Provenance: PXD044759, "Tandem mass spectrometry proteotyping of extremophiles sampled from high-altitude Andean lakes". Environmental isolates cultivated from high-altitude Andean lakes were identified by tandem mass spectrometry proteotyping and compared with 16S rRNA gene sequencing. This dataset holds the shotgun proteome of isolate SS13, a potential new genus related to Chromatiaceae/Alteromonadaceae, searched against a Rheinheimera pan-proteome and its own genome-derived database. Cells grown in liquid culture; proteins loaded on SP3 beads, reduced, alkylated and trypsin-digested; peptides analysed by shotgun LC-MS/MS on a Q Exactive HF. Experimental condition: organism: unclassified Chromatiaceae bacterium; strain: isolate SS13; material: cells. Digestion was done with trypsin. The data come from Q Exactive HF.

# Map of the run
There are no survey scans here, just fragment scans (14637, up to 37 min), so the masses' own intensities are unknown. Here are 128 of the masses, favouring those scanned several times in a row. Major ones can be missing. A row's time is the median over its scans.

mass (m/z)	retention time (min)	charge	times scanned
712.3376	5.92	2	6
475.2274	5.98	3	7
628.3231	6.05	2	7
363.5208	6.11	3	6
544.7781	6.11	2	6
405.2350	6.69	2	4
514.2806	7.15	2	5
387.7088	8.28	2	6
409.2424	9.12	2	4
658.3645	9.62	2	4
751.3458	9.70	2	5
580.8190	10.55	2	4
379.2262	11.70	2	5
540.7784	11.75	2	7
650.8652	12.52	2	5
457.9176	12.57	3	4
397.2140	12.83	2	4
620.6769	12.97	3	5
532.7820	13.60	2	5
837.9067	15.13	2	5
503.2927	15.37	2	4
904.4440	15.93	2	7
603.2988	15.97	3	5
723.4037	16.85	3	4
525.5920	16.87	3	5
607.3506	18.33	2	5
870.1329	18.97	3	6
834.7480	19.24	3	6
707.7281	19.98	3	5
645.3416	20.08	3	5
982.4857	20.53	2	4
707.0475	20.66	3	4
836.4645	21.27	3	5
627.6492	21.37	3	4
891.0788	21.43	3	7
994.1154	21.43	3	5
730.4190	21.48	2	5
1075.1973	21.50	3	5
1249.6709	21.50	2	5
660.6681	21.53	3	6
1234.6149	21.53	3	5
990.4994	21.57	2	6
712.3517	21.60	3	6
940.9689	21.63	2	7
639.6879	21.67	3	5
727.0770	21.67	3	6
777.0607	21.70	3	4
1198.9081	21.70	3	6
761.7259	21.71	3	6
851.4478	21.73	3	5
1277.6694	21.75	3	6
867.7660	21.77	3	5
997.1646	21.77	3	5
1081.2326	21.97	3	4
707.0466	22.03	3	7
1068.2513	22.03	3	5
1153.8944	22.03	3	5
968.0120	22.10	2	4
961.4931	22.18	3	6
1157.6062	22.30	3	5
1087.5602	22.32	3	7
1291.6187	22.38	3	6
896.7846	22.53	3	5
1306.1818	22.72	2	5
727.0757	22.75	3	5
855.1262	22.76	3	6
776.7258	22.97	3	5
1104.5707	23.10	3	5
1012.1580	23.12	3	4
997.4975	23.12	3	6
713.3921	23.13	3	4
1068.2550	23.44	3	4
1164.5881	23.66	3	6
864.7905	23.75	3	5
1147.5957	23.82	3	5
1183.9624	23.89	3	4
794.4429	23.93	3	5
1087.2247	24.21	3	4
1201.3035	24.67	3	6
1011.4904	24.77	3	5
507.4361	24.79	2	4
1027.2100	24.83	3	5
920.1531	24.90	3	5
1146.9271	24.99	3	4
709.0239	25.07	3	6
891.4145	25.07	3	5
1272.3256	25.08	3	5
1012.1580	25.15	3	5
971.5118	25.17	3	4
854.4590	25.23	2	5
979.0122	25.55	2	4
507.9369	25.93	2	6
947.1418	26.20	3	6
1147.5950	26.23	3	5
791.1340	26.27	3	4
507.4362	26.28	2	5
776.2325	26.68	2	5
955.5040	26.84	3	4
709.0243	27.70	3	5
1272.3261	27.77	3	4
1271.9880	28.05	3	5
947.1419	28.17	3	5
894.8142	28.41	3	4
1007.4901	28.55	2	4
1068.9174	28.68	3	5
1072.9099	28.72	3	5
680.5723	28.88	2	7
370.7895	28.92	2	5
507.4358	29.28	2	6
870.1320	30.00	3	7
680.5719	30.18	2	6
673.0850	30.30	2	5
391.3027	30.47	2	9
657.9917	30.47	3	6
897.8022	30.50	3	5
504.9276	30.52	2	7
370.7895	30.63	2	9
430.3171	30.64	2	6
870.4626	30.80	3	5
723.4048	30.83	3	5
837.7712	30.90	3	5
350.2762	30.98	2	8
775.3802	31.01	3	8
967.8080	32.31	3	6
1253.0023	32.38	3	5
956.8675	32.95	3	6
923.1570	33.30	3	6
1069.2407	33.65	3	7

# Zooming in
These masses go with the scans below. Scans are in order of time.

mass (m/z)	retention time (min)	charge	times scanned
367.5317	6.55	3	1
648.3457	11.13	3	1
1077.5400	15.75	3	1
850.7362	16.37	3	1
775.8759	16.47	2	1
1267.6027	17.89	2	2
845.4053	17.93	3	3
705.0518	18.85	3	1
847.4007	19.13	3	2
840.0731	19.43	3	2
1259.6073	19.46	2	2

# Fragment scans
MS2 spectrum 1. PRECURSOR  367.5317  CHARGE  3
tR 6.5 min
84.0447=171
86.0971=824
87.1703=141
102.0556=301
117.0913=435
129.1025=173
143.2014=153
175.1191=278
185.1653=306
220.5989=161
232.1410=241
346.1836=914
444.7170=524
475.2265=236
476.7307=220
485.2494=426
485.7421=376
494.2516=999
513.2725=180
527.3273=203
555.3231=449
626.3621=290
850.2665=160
Possible sequences:
1. LVRGEAENGR (prob. 99%)
Assigned peaks: 175.12 y1, 232.14 y2, 346.18 y3, 475.23 y4, 444.72 y8 2+, 494.25 y9 2+, 555.32 b5, 626.36 b6, 485.25 y9-H2O 2+, 485.74 y9-NH3 2+, 185.17 a2, 527.33 a5, 84.04 imm E-H2O, 86.10 imm L/I, 102.06 imm E

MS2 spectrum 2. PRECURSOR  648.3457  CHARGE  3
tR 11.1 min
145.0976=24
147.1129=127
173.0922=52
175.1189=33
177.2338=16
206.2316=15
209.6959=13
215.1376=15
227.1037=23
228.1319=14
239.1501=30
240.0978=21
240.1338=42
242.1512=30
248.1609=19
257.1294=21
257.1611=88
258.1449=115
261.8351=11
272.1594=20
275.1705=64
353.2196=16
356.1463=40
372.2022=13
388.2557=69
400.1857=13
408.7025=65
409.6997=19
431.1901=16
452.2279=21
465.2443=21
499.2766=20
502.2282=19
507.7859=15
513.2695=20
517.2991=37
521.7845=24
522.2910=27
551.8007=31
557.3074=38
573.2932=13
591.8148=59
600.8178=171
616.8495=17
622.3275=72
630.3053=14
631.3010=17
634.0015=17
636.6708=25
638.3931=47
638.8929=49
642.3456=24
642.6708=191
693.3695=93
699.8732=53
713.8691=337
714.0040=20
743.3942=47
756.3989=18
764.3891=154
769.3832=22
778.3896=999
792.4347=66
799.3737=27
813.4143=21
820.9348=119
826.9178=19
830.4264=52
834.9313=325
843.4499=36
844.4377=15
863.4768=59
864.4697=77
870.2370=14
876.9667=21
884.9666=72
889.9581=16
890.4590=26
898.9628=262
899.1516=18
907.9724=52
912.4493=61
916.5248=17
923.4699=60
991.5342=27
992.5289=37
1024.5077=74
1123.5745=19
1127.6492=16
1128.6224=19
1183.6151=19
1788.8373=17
Possible sequences:
1. SGTRREELLASPEELQK (prob. 99%)
Assigned peaks: 147.11 y1, 275.17 y2, 388.26 y3, 517.30 y4, 743.39 y6, 372.20 y6 2+, 830.43 y7, 693.37 y12 2+, 408.70 b7 2+, 465.24 b8 2+, 521.78 b9 2+, 557.31 b10 2+, 600.82 b11 2+, 713.87 b13 2+, 778.39 b14 2+, 834.93 b15 2+, 898.96 b16 2+, 257.16 y2-H2O, 258.14 y2-NH3, 799.37 b7-NH3, 400.19 b7-NH3 2+, 912.45 b8-NH3, 513.27 b9-NH3 2+, 1183.62 b11-NH3, 591.81 b11-H2O 2+, 769.38 b14-H2O 2+, 889.96 b16-H2O 2+, 642.35 precursor-H2O 3+, 642.67 precursor-NH3 3+, 227.10 int(PE), 242.15 int(LQ), 272.16 int(LAS), 356.15 int(PEE), 522.29 b9 2+ M+1, 890.46 b16-H2O 2+ M+1

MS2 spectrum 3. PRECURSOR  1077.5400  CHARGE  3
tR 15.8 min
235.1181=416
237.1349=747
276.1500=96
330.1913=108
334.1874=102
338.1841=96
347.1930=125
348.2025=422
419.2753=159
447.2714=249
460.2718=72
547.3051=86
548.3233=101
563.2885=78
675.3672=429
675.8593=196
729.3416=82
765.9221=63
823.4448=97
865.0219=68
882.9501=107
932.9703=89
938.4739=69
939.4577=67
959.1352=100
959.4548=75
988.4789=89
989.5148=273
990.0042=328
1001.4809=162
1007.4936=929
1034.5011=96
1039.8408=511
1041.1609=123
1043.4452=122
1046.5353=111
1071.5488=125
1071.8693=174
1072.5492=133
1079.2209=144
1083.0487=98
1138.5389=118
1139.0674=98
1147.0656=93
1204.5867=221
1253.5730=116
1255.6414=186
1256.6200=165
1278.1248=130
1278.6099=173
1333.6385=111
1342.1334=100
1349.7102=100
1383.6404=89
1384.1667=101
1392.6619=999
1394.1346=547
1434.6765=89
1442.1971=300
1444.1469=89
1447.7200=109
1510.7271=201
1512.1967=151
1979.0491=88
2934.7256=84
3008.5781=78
Possible sequences:
1. IPHVTQFDEADITGLEDFRKEQNSLAEK (prob. 99%)
Assigned peaks: 276.15 y2, 347.19 y3, 460.27 y4, 547.31 y5, 1046.54 y9, 1349.71 y11, 675.37 y11 2+, 932.97 y16 2+, 989.51 y17 2+, 1147.07 y20 2+, 1204.59 y21 2+, 1278.12 y22 2+, 1342.13 y23 2+, 1392.66 y24 2+, 1442.20 y25 2+, 1510.73 y26 2+, 1007.49 y26 3+, 1039.84 y27 3+, 348.20 b3, 447.27 b4, 548.32 b5, 823.44 b7, 938.47 b8, 1138.54 b10, 1253.57 b11, 1447.72 y12-NH3, 1383.64 y24-H2O 2+, 1384.17 y24-NH3 2+, 330.19 b3-H2O, 1333.64 b23-H2O 2+, 419.28 a4, 1071.55 precursor-H2O 3+, 1071.87 precursor-NH3 3+, 235.12 int(PH), 237.13 int(HV), 334.19 int(PHV), 563.29 int(PHVTQ)

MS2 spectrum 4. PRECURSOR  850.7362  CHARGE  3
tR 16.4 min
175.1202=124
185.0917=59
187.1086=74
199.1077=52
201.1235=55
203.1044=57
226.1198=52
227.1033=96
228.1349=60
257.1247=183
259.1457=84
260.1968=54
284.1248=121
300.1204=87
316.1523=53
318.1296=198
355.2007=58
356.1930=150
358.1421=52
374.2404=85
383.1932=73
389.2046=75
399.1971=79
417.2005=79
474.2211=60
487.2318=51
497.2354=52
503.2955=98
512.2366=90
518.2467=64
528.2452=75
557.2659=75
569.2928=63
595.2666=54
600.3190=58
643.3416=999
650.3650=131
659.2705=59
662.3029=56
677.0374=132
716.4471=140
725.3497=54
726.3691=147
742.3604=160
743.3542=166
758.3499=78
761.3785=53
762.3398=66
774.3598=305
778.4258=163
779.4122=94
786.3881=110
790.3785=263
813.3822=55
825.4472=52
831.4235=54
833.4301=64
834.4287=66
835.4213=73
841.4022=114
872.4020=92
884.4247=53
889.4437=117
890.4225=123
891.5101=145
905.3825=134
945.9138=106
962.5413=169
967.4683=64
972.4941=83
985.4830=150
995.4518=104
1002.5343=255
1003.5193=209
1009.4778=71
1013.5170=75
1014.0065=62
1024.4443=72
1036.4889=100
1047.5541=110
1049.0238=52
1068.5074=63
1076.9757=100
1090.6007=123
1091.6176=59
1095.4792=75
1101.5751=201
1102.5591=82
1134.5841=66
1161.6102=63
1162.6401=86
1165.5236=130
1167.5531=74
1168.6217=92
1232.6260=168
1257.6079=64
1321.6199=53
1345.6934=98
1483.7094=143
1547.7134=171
Possible sequences:
1. TTDVTGSVELPEGVEM(ox)VM(ox)PGDNLK (prob. 99%)
Assigned peaks: 260.20 y2, 374.24 y3, 643.34 y6, 790.38 y7, 889.44 y8, 1036.49 y9, 1165.52 y10, 1321.62 y12, 1547.71 y14, 774.36 y14 2+, 203.10 b2, 318.13 b3, 417.20 b4, 518.25 b5, 662.30 b7, 761.38 b8, 890.42 b9, 825.45 y8-CH4SO, 1483.71 y14-CH4SO, 742.36 y14-CH4SO 2+, 185.09 b2-H2O, 300.12 b3-H2O, 557.27 b6-H2O, 743.35 b8-H2O, 872.40 b9-H2O, 985.48 b10-H2O, 389.20 a4, 284.12 int(PEG), 316.15 int(TDV), 383.19 int(PEGV), 497.24 int(PGDNL), 512.24 int(PEGVE), 659.27 int(PEGVEM(ox))

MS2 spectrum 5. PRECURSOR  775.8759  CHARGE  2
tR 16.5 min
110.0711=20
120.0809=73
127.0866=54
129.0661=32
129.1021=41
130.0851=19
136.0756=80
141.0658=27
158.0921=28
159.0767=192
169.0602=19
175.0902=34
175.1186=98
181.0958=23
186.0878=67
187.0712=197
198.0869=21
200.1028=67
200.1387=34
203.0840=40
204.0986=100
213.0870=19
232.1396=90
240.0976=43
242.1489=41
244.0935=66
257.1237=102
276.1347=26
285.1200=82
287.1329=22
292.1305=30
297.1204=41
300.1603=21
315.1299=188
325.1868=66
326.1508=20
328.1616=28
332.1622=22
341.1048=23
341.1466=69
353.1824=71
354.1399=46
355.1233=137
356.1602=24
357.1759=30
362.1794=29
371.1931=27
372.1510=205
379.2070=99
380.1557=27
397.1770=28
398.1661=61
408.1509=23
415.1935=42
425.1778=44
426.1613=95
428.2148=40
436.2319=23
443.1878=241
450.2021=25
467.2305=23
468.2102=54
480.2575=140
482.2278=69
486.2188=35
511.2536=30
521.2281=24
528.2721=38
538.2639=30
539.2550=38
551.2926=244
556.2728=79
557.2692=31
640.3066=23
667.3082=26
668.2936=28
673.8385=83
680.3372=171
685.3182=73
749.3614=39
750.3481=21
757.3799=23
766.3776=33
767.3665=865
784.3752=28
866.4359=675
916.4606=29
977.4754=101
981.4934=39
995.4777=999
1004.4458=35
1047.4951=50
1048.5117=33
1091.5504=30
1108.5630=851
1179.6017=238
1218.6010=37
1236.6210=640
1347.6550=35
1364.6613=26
Possible sequences:
1. DAQGALEVSEATFGR (prob. 99%)
Assigned peaks: 175.12 y1, 232.14 y2, 379.21 y3, 480.26 y4, 551.29 y5, 680.34 y6, 767.37 y7, 866.44 y8, 995.48 y9, 1108.56 y10, 1179.60 y11, 1236.62 y12, 187.07 b2, 315.13 b3, 372.15 b4, 443.19 b5, 556.27 b6, 685.32 b7, 784.38 b8, 158.09 y1-NH3, 362.18 y3-NH3, 749.36 y7-H2O, 750.35 y7-NH3, 977.48 y9-H2O, 1218.60 y12-H2O, 1347.66 y13-NH3, 673.84 y13-H2O 2+, 169.06 b2-H2O, 297.12 b3-H2O, 354.14 b4-H2O, 355.12 b4-NH3, 425.18 b5-H2O, 426.16 b5-NH3, 538.26 b6-H2O, 667.31 b7-H2O, 668.29 b7-NH3, 766.38 b8-H2O, 159.08 a2, 287.13 a3, 415.19 a5, 129.07 int(GA), 186.09 int(QG), 200.10 int(AQ), 242.15 int(GAL), 257.12 int(AQG), 328.16 int(AQGA), 371.19 int(GALE), 120.08 imm F

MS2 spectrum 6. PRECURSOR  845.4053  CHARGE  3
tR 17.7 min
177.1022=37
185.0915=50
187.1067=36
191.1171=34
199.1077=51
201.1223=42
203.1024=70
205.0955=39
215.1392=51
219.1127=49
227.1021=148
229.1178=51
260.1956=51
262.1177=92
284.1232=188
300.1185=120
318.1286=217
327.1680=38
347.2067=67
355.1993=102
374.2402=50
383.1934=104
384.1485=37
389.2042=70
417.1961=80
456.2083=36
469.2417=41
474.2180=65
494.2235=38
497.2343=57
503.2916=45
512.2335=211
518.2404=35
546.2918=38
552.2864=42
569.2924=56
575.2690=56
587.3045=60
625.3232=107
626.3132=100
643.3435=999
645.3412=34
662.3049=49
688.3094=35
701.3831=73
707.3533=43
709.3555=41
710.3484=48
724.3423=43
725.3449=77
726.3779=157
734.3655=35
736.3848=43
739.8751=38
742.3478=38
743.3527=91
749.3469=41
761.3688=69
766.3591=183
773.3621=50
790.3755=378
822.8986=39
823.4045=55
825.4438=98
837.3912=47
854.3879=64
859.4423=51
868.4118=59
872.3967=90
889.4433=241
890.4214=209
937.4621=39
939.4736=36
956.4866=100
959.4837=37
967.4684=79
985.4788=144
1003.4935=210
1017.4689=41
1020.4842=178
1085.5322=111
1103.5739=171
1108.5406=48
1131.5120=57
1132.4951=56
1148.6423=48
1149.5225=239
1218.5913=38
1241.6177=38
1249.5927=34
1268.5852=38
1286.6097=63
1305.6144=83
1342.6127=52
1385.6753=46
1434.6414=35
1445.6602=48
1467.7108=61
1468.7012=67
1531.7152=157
Against scan 4, the neutral mass is about 15.99 Da lighter. Recurring here: scan 4's b7, b8, b9, y2, y3, y6, y7 and y8. Shifted by that mass, divided by the ion's charge: that scan's y9 to 1020.48, y10 to 1149.52, y12 to 1305.61, y14 to 1531.72, y14 2+ to 766.36.
Possible sequences:
1. TTDVTGSVELPEGVEMVM(ox)PGDNLK (prob. 99%)
Assigned peaks: 260.20 y2, 374.24 y3, 546.29 y5, 643.34 y6, 790.38 y7, 889.44 y8, 1020.48 y9, 1149.52 y10, 1305.61 y12, 1434.64 y13, 1531.72 y14, 766.36 y14 2+, 822.90 y15 2+, 203.10 b2, 318.13 b3, 417.20 b4, 518.24 b5, 575.27 b6, 662.30 b7, 761.37 b8, 890.42 b9, 1003.49 b10, 1286.61 b13, 1385.68 b14, 625.32 y6-H2O, 626.31 y6-NH3, 726.38 y7-CH4SO, 773.36 y7-NH3, 825.44 y8-CH4SO, 956.49 y9-CH4SO, 1085.53 y10-CH4SO, 1131.51 y10-H2O, 1132.50 y10-NH3, 1241.62 y12-CH4SO, 1467.71 y14-CH4SO, 185.09 b2-H2O, 300.12 b3-H2O, 743.35 b8-H2O, 872.40 b9-H2O, 985.48 b10-H2O, 1268.59 b13-H2O, 389.20 a4, 187.11 int(SV), 199.11 int(PE-CO), 201.12 int(VT), 227.10 int(PE), 229.12 int(VE), 284.12 int(PEG), 383.19 int(PEGV), 384.15 int(PGDN), 497.23 int(PGDNL), 512.23 int(PEGVE), 823.40 y15 2+ M+1

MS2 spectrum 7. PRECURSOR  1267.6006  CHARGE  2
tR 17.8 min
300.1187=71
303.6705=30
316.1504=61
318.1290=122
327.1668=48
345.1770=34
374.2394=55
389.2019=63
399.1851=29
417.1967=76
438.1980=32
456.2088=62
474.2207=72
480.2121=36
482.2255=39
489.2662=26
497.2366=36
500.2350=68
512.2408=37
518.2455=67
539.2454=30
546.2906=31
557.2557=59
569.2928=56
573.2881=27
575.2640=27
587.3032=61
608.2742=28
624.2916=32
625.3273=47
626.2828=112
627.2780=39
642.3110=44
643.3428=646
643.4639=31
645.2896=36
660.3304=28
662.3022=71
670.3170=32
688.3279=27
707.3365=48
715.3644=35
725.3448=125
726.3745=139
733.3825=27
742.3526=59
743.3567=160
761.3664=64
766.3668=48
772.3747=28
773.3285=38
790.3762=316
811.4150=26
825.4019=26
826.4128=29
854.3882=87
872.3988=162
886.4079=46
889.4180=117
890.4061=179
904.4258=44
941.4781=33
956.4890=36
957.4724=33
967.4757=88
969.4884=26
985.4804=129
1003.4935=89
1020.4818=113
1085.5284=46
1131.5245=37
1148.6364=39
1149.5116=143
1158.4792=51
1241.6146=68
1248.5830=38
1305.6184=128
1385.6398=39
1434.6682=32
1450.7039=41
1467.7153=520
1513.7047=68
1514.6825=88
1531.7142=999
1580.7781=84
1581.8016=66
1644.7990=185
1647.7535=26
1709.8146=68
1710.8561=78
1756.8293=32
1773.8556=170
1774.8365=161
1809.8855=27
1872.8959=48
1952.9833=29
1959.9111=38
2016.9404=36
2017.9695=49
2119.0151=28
Same neutral mass as scan 6, in a different charge state and at about the same time. The peaks in common include that scan's y6, y7, y9, y10, y12, y13, y14 and y14 2+.
Possible sequences:
1. TTDVTGSVELPEGVEMVM(ox)PGDNLK (prob. 99%)
Assigned peaks: 374.24 y3, 489.27 y4, 546.29 y5, 643.34 y6, 790.38 y7, 1020.48 y9, 1149.51 y10, 1248.58 y11, 1305.62 y12, 1434.67 y13, 1531.71 y14, 766.37 y14 2+, 1644.80 y15, 1773.86 y16, 1872.90 y17, 1959.91 y18, 2016.94 y19, 318.13 b3, 417.20 b4, 518.25 b5, 575.26 b6, 662.30 b7, 761.37 b8, 890.41 b9, 1003.49 b10, 625.33 y6-H2O, 726.37 y7-CH4SO, 772.37 y7-H2O, 956.49 y9-CH4SO, 1085.53 y10-CH4SO, 1131.52 y10-H2O, 1241.61 y12-CH4SO, 1467.72 y14-CH4SO, 1513.70 y14-H2O, 1514.68 y14-NH3, 1756.83 y16-NH3, 300.12 b3-H2O, 399.19 b4-H2O, 500.24 b5-H2O, 557.26 b6-H2O, 743.36 b8-H2O, 872.40 b9-H2O, 985.48 b10-H2O, 389.20 a4, 316.15 int(TDV), 345.18 int(VTGS), 497.24 int(PGDNL)

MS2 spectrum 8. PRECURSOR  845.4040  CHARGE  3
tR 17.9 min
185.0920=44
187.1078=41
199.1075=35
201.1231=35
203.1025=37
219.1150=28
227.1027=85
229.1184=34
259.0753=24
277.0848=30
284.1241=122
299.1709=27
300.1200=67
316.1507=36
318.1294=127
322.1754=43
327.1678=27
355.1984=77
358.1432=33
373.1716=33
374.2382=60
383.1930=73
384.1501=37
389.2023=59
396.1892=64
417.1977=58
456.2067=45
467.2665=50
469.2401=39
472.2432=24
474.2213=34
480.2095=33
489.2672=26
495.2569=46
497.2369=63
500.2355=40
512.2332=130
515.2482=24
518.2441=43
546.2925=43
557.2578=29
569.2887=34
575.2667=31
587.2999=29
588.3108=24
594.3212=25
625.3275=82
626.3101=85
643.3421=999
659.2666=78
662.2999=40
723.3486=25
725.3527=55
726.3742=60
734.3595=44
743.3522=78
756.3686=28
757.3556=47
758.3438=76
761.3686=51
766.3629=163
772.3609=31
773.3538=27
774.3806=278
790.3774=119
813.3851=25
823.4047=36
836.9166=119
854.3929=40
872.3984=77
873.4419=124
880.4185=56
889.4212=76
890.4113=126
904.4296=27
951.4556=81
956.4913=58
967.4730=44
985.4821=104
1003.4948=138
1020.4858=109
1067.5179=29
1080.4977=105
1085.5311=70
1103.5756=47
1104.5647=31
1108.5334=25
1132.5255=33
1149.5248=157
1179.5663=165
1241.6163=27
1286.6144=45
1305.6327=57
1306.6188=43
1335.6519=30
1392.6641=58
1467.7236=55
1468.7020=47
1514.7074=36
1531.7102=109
The same neutral mass as scan 7, in a different charge state and at about the same time. A modification may sit on another residue here, which would move the fragments between the two sites. Recurring here: that scan's y4, y5, y6, y9, y10, y12, y14 and y14 2+.
Possible sequences:
1. TTDVTGSVELPEGVEM(ox)VMPGDNLK (prob. 99%)
Assigned peaks: 374.24 y3, 489.27 y4, 546.29 y5, 643.34 y6, 322.18 y6 2+, 774.38 y7, 873.44 y8, 1020.49 y9, 1149.52 y10, 1305.63 y12, 1531.71 y14, 766.36 y14 2+, 203.10 b2, 318.13 b3, 417.20 b4, 518.24 b5, 575.27 b6, 662.30 b7, 761.37 b8, 890.41 b9, 1003.49 b10, 1286.61 b13, 1514.71 b15, 472.24 y4-NH3, 625.33 y6-H2O, 626.31 y6-NH3, 756.37 y7-H2O, 757.36 y7-NH3, 956.49 y9-CH4SO, 1085.53 y10-CH4SO, 1241.62 y12-CH4SO, 1467.72 y14-CH4SO, 734.36 y14-CH4SO 2+, 185.09 b2-H2O, 300.12 b3-H2O, 500.24 b5-H2O, 557.26 b6-H2O, 743.35 b8-H2O, 872.40 b9-H2O, 985.48 b10-H2O, 389.20 a4, 187.11 int(SV), 199.11 int(PE-CO), 201.12 int(VT), 227.10 int(PE), 229.12 int(VE), 259.08 int(EM(ox)-H2O), 277.08 int(EM(ox)), 284.12 int(PEG), 316.15 int(TDV), 373.17 int(DVTG), 383.19 int(PEGV), 384.15 int(PGDN), 497.24 int(PGDNL), 512.23 int(PEGVE), 659.27 int(PEGVEM(ox))

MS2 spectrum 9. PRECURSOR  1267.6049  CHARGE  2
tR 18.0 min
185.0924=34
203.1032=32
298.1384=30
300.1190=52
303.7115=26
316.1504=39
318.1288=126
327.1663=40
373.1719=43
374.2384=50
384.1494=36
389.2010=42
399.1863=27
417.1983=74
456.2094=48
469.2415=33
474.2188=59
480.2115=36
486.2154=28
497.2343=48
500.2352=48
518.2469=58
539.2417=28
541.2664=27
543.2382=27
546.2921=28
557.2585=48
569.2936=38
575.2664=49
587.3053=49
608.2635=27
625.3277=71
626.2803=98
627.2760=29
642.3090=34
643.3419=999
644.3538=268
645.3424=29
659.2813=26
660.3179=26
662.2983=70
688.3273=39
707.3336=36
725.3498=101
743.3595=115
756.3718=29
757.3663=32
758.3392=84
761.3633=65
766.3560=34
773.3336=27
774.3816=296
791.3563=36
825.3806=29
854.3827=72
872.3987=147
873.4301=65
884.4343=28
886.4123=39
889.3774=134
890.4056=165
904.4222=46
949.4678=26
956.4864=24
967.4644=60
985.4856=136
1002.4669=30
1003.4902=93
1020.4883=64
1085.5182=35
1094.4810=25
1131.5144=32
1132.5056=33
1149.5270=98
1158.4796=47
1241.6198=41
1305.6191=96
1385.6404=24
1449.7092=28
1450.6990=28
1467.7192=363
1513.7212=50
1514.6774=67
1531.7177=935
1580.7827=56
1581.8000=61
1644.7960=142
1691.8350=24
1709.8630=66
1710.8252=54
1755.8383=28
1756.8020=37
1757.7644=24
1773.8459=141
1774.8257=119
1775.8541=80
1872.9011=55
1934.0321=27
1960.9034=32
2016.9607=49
The same neutral mass as scan 6, in a different charge state and at about the same time. A modification may sit on another residue here, which would move the fragments between the two sites. Recurring here: that scan's y3, y5, y6, y9, y10, y12, y14 and y14 2+.
Possible sequences:
1. TTDVTGSVELPEGVEM(ox)VMPGDNLK (prob. 99%)
Assigned peaks: 374.24 y3, 546.29 y5, 643.34 y6, 774.38 y7, 1020.49 y9, 1149.53 y10, 1305.62 y12, 1531.72 y14, 766.36 y14 2+, 1644.80 y15, 1773.85 y16, 1872.90 y17, 2016.96 y19, 203.10 b2, 318.13 b3, 417.20 b4, 518.25 b5, 575.27 b6, 662.30 b7, 761.36 b8, 890.41 b9, 1003.49 b10, 625.33 y6-H2O, 756.37 y7-H2O, 757.37 y7-NH3, 956.49 y9-CH4SO, 1002.47 y9-H2O, 1131.51 y10-H2O, 1132.51 y10-NH3, 1241.62 y12-CH4SO, 1467.72 y14-CH4SO, 1513.72 y14-H2O, 1514.68 y14-NH3, 1755.84 y16-H2O, 1756.80 y16-NH3, 185.09 b2-H2O, 300.12 b3-H2O, 399.19 b4-H2O, 500.24 b5-H2O, 557.26 b6-H2O, 743.36 b8-H2O, 872.40 b9-H2O, 985.49 b10-H2O, 389.20 a4, 298.14 int(TDV-H2O), 316.15 int(TDV), 373.17 int(DVTG), 384.15 int(PGDN), 497.23 int(PGDNL)

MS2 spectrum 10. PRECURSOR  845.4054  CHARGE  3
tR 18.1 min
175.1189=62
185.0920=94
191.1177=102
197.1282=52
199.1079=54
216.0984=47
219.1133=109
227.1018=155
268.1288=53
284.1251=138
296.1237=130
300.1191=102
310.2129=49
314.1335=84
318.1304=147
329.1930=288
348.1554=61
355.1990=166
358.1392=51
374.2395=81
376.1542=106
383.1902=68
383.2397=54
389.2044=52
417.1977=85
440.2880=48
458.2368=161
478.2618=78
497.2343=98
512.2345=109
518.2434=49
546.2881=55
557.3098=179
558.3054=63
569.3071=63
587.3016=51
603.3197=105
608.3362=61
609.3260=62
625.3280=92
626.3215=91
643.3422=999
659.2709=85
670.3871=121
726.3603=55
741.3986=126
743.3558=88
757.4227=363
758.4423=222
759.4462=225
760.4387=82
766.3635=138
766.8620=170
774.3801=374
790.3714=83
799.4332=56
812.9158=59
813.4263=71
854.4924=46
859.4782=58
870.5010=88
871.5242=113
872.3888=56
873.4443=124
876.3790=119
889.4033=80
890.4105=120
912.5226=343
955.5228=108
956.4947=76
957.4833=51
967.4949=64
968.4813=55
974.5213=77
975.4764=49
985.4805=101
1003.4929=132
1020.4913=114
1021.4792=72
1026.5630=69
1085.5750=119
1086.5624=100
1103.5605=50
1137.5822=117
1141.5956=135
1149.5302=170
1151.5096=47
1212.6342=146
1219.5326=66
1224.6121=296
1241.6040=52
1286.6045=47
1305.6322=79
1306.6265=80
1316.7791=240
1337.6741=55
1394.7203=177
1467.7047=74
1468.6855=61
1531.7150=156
The same precursor as scan 6 and at about the same time. A modification may sit on another residue here, which would move the fragments between the two sites. Shared peaks include scan 6's y3, y5, y6, y9, y10, y12, y14 and y14 2+.
Possible sequences:
1. TTDVTGSVELPEGVEM(ox)VMPGDNLK (prob. 99%)
Assigned peaks: 374.24 y3, 546.29 y5, 643.34 y6, 774.38 y7, 873.44 y8, 1020.49 y9, 1149.53 y10, 1305.63 y12, 1531.72 y14, 766.36 y14 2+, 318.13 b3, 417.20 b4, 518.24 b5, 890.41 b9, 1003.49 b10, 1286.60 b13, 625.33 y6-H2O, 626.32 y6-NH3, 185.09 b2-H2O, 300.12 b3-H2O, 743.36 b8-H2O, 872.39 b9-H2O, 985.48 b10-H2O, 389.20 a4, 284.13 int(PEG), 376.15 int(VEM(ox)), 383.19 int(PEGV), 497.23 int(PGDNL), 512.23 int(PEGVE), 659.27 int(PEGVEM(ox)), 766.86 y14 2+ M+1, 1306.63 y12 M+1

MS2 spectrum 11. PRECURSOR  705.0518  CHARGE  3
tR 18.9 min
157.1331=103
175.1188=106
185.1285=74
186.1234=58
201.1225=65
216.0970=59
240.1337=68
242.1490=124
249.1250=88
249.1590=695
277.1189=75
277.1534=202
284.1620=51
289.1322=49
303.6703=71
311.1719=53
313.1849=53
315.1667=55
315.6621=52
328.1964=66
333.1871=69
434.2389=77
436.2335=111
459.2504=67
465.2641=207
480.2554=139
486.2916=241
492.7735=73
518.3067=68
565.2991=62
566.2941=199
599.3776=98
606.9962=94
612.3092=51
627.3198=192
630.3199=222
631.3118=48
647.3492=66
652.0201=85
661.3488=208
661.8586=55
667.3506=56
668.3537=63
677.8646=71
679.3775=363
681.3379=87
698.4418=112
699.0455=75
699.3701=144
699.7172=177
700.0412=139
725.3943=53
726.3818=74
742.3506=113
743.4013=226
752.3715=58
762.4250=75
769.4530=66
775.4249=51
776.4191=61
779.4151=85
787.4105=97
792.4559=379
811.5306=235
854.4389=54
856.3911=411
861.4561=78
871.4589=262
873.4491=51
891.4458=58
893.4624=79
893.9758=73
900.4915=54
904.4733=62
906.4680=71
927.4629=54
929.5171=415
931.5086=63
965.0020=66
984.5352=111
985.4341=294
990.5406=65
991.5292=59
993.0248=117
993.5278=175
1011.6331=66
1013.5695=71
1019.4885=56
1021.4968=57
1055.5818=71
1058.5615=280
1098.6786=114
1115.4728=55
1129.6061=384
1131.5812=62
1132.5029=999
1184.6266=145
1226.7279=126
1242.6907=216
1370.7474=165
Possible sequences:
1. KGAATNSIQIAEHLIRDYL (prob. 99%)
Assigned peaks: 566.29 y4, 679.38 y5, 792.46 y6, 929.52 y7, 465.26 y7 2+, 1058.56 y8, 1129.61 y9, 565.30 y9 2+, 1242.69 y10, 1370.75 y11, 893.46 y15 2+, 993.02 y18 2+, 186.12 b2, 328.20 b4, 630.32 b7, 315.66 b7 2+, 743.40 b8, 871.46 b9, 436.23 b9 2+, 984.54 b10, 492.77 b10 2+, 1055.58 b11, 1184.63 b12, 661.35 b13 2+, 991.53 b18 2+, 277.15 y2-H2O, 775.42 y6-NH3, 240.13 b3-NH3, 311.17 b4-NH3, 612.31 b7-H2O, 725.39 b8-H2O, 726.38 b8-NH3, 854.44 b9-NH3, 699.05 precursor-H2O 3+, 699.37 precursor-NH3 3+, 313.18 int(QIA), 315.17 int(NSI), 993.53 y18 2+ M+1

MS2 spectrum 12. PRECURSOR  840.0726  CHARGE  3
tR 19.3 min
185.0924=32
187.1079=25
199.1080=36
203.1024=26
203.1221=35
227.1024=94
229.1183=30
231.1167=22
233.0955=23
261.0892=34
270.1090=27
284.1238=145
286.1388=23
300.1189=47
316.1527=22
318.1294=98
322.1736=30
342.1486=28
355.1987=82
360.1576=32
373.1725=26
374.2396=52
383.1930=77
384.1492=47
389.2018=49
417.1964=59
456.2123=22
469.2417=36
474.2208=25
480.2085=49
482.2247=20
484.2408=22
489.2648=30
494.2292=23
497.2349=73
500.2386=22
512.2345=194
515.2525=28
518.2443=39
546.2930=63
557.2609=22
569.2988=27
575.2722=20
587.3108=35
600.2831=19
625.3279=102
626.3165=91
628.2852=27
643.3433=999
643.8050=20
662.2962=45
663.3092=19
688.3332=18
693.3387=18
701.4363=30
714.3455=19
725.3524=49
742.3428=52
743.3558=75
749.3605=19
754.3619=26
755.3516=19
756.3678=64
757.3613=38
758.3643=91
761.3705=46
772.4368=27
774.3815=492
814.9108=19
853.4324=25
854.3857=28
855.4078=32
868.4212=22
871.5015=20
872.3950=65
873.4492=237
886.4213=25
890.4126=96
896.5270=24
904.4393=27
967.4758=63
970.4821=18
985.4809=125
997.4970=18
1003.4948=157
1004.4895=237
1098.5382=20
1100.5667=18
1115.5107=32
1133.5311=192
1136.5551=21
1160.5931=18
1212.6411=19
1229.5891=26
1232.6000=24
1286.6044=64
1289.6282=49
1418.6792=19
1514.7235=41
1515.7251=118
Against scan 7, the neutral mass is about 15.99 Da lighter. The peaks in common include that scan's b7, b8, b9, b10, y3, y4, y5 and y6. Shifted by that mass: scan 7's y7 to 774.38, y9 to 1004.49, y10 to 1133.53, y11 to 1232.60, y12 to 1289.63.
Possible sequences:
1. TTDVTGSVELPEGVEMVMPGDNLK (prob. 99%)
Assigned peaks: 374.24 y3, 489.26 y4, 546.29 y5, 643.34 y6, 322.17 y6 2+, 774.38 y7, 873.45 y8, 1004.49 y9, 1133.53 y10, 1232.60 y11, 1289.63 y12, 1418.68 y13, 1515.73 y14, 758.36 y14 2+, 814.91 y15 2+, 203.10 b2, 318.13 b3, 417.20 b4, 518.24 b5, 575.27 b6, 662.30 b7, 761.37 b8, 890.41 b9, 1003.49 b10, 1229.59 b12, 1286.60 b13, 1514.72 b15, 625.33 y6-H2O, 626.32 y6-NH3, 756.37 y7-H2O, 757.36 y7-NH3, 494.23 y9-NH3 2+, 1115.51 y10-H2O, 749.36 y14-H2O 2+, 185.09 b2-H2O, 300.12 b3-H2O, 500.24 b5-H2O, 557.26 b6-H2O, 743.36 b8-H2O, 872.40 b9-H2O, 985.48 b10-H2O, 389.20 a4, 187.11 int(SV), 199.11 int(PE-CO), 203.12 int(MV-CO), 227.10 int(PE), 229.12 int(VE), 231.12 int(MV), 233.10 int(EM-CO), 261.09 int(EM), 270.11 int(PGD), 284.12 int(PEG), 286.14 int(EGV), 316.15 int(TDV), 342.15 int(VEM-H2O), 360.16 int(VEM), 373.17 int(DVTG), 383.19 int(PEGV), 384.15 int(PGDN), 497.23 int(PGDNL), 512.23 int(PEGVE)

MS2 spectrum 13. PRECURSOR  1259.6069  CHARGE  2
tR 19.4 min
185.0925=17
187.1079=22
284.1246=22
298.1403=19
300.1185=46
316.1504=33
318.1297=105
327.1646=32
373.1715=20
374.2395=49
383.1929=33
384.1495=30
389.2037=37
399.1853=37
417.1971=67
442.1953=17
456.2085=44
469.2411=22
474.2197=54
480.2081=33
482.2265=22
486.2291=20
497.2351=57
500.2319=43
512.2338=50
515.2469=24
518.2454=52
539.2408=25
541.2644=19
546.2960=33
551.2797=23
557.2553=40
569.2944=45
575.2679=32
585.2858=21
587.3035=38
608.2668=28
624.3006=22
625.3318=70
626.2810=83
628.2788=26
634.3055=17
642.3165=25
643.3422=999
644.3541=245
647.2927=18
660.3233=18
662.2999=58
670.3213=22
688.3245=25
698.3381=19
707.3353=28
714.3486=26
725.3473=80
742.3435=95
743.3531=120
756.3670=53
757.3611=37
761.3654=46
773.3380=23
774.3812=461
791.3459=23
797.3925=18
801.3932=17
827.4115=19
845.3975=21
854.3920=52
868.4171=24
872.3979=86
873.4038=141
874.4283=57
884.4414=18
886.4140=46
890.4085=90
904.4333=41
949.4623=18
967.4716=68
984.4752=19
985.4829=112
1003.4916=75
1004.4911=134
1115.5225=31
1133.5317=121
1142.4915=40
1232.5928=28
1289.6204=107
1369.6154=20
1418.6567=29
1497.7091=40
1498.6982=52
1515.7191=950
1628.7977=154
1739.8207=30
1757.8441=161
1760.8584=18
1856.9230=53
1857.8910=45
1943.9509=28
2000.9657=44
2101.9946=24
Same neutral mass as scan 12, at another charge and at about the same time. Shared peaks include that scan's y6, y7, y9, y10, y11, y12, y13 and y14.
Possible sequences:
1. TTDVTGSVELPEGVEMVMPGDNLK (prob. 99%)
Assigned peaks: 374.24 y3, 643.34 y6, 774.38 y7, 1004.49 y9, 1133.53 y10, 1232.59 y11, 1289.62 y12, 1418.66 y13, 1515.72 y14, 1628.80 y15, 1757.84 y16, 1856.92 y17, 1943.95 y18, 2000.97 y19, 2101.99 y20, 318.13 b3, 417.20 b4, 518.25 b5, 575.27 b6, 662.30 b7, 761.37 b8, 890.41 b9, 1003.49 b10, 625.33 y6-H2O, 756.37 y7-H2O, 757.36 y7-NH3, 1115.52 y10-H2O, 1497.71 y14-H2O, 1498.70 y14-NH3, 1739.82 y16-H2O, 185.09 b2-H2O, 300.12 b3-H2O, 399.19 b4-H2O, 500.23 b5-H2O, 557.26 b6-H2O, 743.35 b8-H2O, 872.40 b9-H2O, 985.48 b10-H2O, 389.20 a4, 634.31 a7, 187.11 int(SV), 284.12 int(PEG), 298.14 int(TDV-H2O), 316.15 int(TDV), 373.17 int(DVTG), 383.19 int(PEGV), 384.15 int(PGDN), 497.24 int(PGDNL), 512.23 int(PEGVE)

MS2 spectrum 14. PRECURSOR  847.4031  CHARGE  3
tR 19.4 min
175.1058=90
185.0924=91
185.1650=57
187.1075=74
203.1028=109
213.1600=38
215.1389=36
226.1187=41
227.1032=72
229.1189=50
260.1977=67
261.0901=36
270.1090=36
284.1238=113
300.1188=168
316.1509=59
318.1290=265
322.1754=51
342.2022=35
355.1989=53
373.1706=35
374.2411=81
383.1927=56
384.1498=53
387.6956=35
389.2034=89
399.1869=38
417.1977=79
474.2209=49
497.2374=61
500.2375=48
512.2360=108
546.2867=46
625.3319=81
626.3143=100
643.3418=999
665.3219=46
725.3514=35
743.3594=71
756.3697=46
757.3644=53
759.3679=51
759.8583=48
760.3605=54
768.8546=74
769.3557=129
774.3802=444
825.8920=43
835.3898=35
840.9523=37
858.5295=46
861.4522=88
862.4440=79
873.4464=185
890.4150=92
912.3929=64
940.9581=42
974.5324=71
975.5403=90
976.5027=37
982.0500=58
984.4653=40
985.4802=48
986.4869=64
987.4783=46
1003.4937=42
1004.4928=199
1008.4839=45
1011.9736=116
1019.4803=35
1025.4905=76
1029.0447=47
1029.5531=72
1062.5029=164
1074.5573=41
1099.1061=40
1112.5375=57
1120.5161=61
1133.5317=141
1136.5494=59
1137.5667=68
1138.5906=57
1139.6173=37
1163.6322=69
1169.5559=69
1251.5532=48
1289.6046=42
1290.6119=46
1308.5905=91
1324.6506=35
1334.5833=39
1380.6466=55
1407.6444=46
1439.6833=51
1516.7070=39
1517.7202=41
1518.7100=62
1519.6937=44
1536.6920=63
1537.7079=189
Compared with scan 13, this peptide measures about 21.99 Da heavier. The peaks in common include scan 13's b9, b10, y3, y6, y7, y9, y10 and y12. Moved by the same mass: that scan's y14 to 1537.71.
Possible sequences:
1. TTDVTGSVELPEGVEMVMPGDNLK with a sodium ion in place of a proton (+21.982 Da); the site is not settled (prob. 90%)
Assigned peaks: 260.20 y2, 374.24 y3, 546.29 y5, 643.34 y6, 322.18 y6 2+, 774.38 y7, 387.70 y7 2+, 873.45 y8, 1004.49 y9, 1133.53 y10, 1289.60 y12, 1537.71 y14, 769.36 y14 2+, 825.89 y15 2+, 1011.97 y19 2+, 1062.50 y20 2+, 1169.56 y22 2+, 203.10 b2, 318.13 b3, 417.20 b4, 890.42 b9, 1003.49 b10, 1251.55 b12, 1308.59 b13, 1407.64 b14, 1536.69 b15, 625.33 y6-H2O, 626.31 y6-NH3, 756.37 y7-H2O, 757.36 y7-NH3, 986.49 y9-H2O, 987.48 y9-NH3, 1519.69 y14-H2O, 760.36 y14-H2O 2+, 185.09 b2-H2O, 300.12 b3-H2O, 399.19 b4-H2O, 500.24 b5-H2O, 743.36 b8-H2O, 985.48 b10-H2O, 1518.71 b15-H2O, 175.11 a2, 389.20 a4, 187.11 int(SV), 229.12 int(VE), 261.09 int(EM), 270.11 int(PGD), 316.15 int(TDV), 342.20 int(VEL), 373.17 int(DVTG), 384.15 int(PGDN), 497.24 int(PGDNL), 1290.61 y12 M+1

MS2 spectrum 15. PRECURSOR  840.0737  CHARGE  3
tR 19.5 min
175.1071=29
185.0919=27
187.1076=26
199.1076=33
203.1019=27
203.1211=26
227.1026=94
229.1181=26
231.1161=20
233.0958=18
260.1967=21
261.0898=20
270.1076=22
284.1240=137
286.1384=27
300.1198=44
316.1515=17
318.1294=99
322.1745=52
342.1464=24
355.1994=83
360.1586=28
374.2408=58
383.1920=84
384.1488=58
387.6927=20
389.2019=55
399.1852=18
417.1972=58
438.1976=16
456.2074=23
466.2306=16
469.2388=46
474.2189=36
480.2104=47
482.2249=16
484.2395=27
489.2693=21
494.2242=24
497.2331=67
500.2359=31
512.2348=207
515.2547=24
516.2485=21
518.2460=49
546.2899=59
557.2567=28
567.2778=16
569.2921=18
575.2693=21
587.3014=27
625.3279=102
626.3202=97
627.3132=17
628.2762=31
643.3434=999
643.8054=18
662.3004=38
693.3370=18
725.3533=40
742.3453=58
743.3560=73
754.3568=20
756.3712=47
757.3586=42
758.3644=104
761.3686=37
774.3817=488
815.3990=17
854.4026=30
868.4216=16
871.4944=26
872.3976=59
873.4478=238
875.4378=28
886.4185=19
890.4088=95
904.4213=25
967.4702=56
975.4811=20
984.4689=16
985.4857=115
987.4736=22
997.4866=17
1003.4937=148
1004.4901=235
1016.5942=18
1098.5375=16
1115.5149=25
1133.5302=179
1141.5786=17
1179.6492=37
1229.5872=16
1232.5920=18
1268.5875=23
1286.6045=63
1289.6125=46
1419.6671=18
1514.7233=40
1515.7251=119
The same neutral mass as scan 13, at another charge and at about the same time. Recurring here: scan 13's y3, y6, y7, y9, y10, y11, y12 and y14.
Possible sequences:
1. TTDVTGSVELPEGVEMVMPGDNLK (prob. 99%)
Assigned peaks: 260.20 y2, 374.24 y3, 489.27 y4, 546.29 y5, 643.34 y6, 322.17 y6 2+, 774.38 y7, 387.69 y7 2+, 873.45 y8, 1004.49 y9, 1133.53 y10, 567.28 y10 2+, 1232.59 y11, 1289.61 y12, 1515.73 y14, 758.36 y14 2+, 203.10 b2, 318.13 b3, 417.20 b4, 518.25 b5, 575.27 b6, 662.30 b7, 761.37 b8, 890.41 b9, 1003.49 b10, 1229.59 b12, 1286.60 b13, 1514.72 b15, 625.33 y6-H2O, 626.32 y6-NH3, 756.37 y7-H2O, 757.36 y7-NH3, 987.47 y9-NH3, 1115.51 y10-H2O, 185.09 b2-H2O, 300.12 b3-H2O, 399.19 b4-H2O, 500.24 b5-H2O, 557.26 b6-H2O, 743.36 b8-H2O, 872.40 b9-H2O, 985.49 b10-H2O, 1268.59 b13-H2O, 175.11 a2, 389.20 a4, 187.11 int(SV), 199.11 int(PE-CO), 203.12 int(MV-CO), 227.10 int(PE), 229.12 int(VE), 231.12 int(MV), 233.10 int(EM-CO), 261.09 int(EM), 270.11 int(PGD), 284.12 int(PEG), 286.14 int(EGV), 316.15 int(TDV), 342.15 int(VEM-H2O), 360.16 int(VEM), 383.19 int(PEGV), 384.15 int(PGDN), 497.23 int(PGDNL), 512.23 int(PEGVE)

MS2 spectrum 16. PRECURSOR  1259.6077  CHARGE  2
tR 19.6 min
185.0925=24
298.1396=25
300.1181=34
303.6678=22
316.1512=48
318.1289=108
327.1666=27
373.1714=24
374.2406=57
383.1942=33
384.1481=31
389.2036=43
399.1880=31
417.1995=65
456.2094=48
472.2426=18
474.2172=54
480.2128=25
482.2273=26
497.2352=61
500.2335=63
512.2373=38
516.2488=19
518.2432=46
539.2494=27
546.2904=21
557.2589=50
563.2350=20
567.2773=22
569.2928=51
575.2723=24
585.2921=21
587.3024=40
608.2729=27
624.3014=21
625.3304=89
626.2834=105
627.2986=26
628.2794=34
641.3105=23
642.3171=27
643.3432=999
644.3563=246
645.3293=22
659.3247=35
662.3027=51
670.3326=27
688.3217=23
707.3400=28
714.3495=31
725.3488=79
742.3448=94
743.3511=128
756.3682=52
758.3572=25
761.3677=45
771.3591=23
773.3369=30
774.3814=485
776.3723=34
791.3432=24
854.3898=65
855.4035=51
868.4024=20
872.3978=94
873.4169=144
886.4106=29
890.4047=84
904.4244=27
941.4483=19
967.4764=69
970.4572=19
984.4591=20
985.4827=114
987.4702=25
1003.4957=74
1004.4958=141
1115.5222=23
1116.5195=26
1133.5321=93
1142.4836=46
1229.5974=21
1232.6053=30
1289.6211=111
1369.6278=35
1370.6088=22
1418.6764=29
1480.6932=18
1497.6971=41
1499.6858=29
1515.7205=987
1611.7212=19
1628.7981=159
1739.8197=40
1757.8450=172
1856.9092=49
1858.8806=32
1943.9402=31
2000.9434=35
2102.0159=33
Same neutral mass as scan 15, in a different charge state and at about the same time. Recurring here: scan 15's y6, y7, y9, y10, y11, y12, y14 and y14 2+.
Possible sequences:
1. TTDVTGSVELPEGVEMVMPGDNLK (prob. 99%)
Assigned peaks: 374.24 y3, 546.29 y5, 643.34 y6, 774.38 y7, 1004.50 y9, 1133.53 y10, 1232.61 y11, 1289.62 y12, 1418.68 y13, 1515.72 y14, 758.36 y14 2+, 1628.80 y15, 1757.85 y16, 1856.91 y17, 1943.94 y18, 2000.94 y19, 2102.02 y20, 318.13 b3, 417.20 b4, 518.24 b5, 575.27 b6, 662.30 b7, 761.37 b8, 890.40 b9, 1003.50 b10, 1229.60 b12, 472.24 y4-NH3, 625.33 y6-H2O, 756.37 y7-H2O, 987.47 y9-NH3, 1115.52 y10-H2O, 1116.52 y10-NH3, 1497.70 y14-H2O, 1739.82 y16-H2O, 185.09 b2-H2O, 300.12 b3-H2O, 399.19 b4-H2O, 500.23 b5-H2O, 557.26 b6-H2O, 743.35 b8-H2O, 872.40 b9-H2O, 985.48 b10-H2O, 389.20 a4, 298.14 int(TDV-H2O), 316.15 int(TDV), 373.17 int(DVTG), 383.19 int(PEGV), 497.24 int(PGDNL), 512.24 int(PEGVE)

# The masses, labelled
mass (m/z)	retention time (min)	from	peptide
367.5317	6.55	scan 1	LVRGEAENGR
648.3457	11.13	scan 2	SGTRREELLASPEELQK
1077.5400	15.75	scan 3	IPHVTQFDEADITGLEDFRKEQNSLAEK
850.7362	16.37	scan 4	TTDVTGSVELPEGVEM(ox)VM(ox)PGDNLK
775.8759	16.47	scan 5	DAQGALEVSEATFGR
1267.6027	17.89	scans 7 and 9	TTDVTGSVELPEGVEM(ox)VMPGDNLK
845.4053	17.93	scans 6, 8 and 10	TTDVTGSVELPEGVEMVM(ox)PGDNLK
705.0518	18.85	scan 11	KGAATNSIQIAEHLIRDYL
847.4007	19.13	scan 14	TTDVTGSVELPEGVEMVMPGDNLK + a sodium ion in place of a proton (+21.982 Da) (site open)
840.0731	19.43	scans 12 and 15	TTDVTGSVELPEGVEMVMPGDNLK
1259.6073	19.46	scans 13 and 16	TTDVTGSVELPEGVEMVMPGDNLK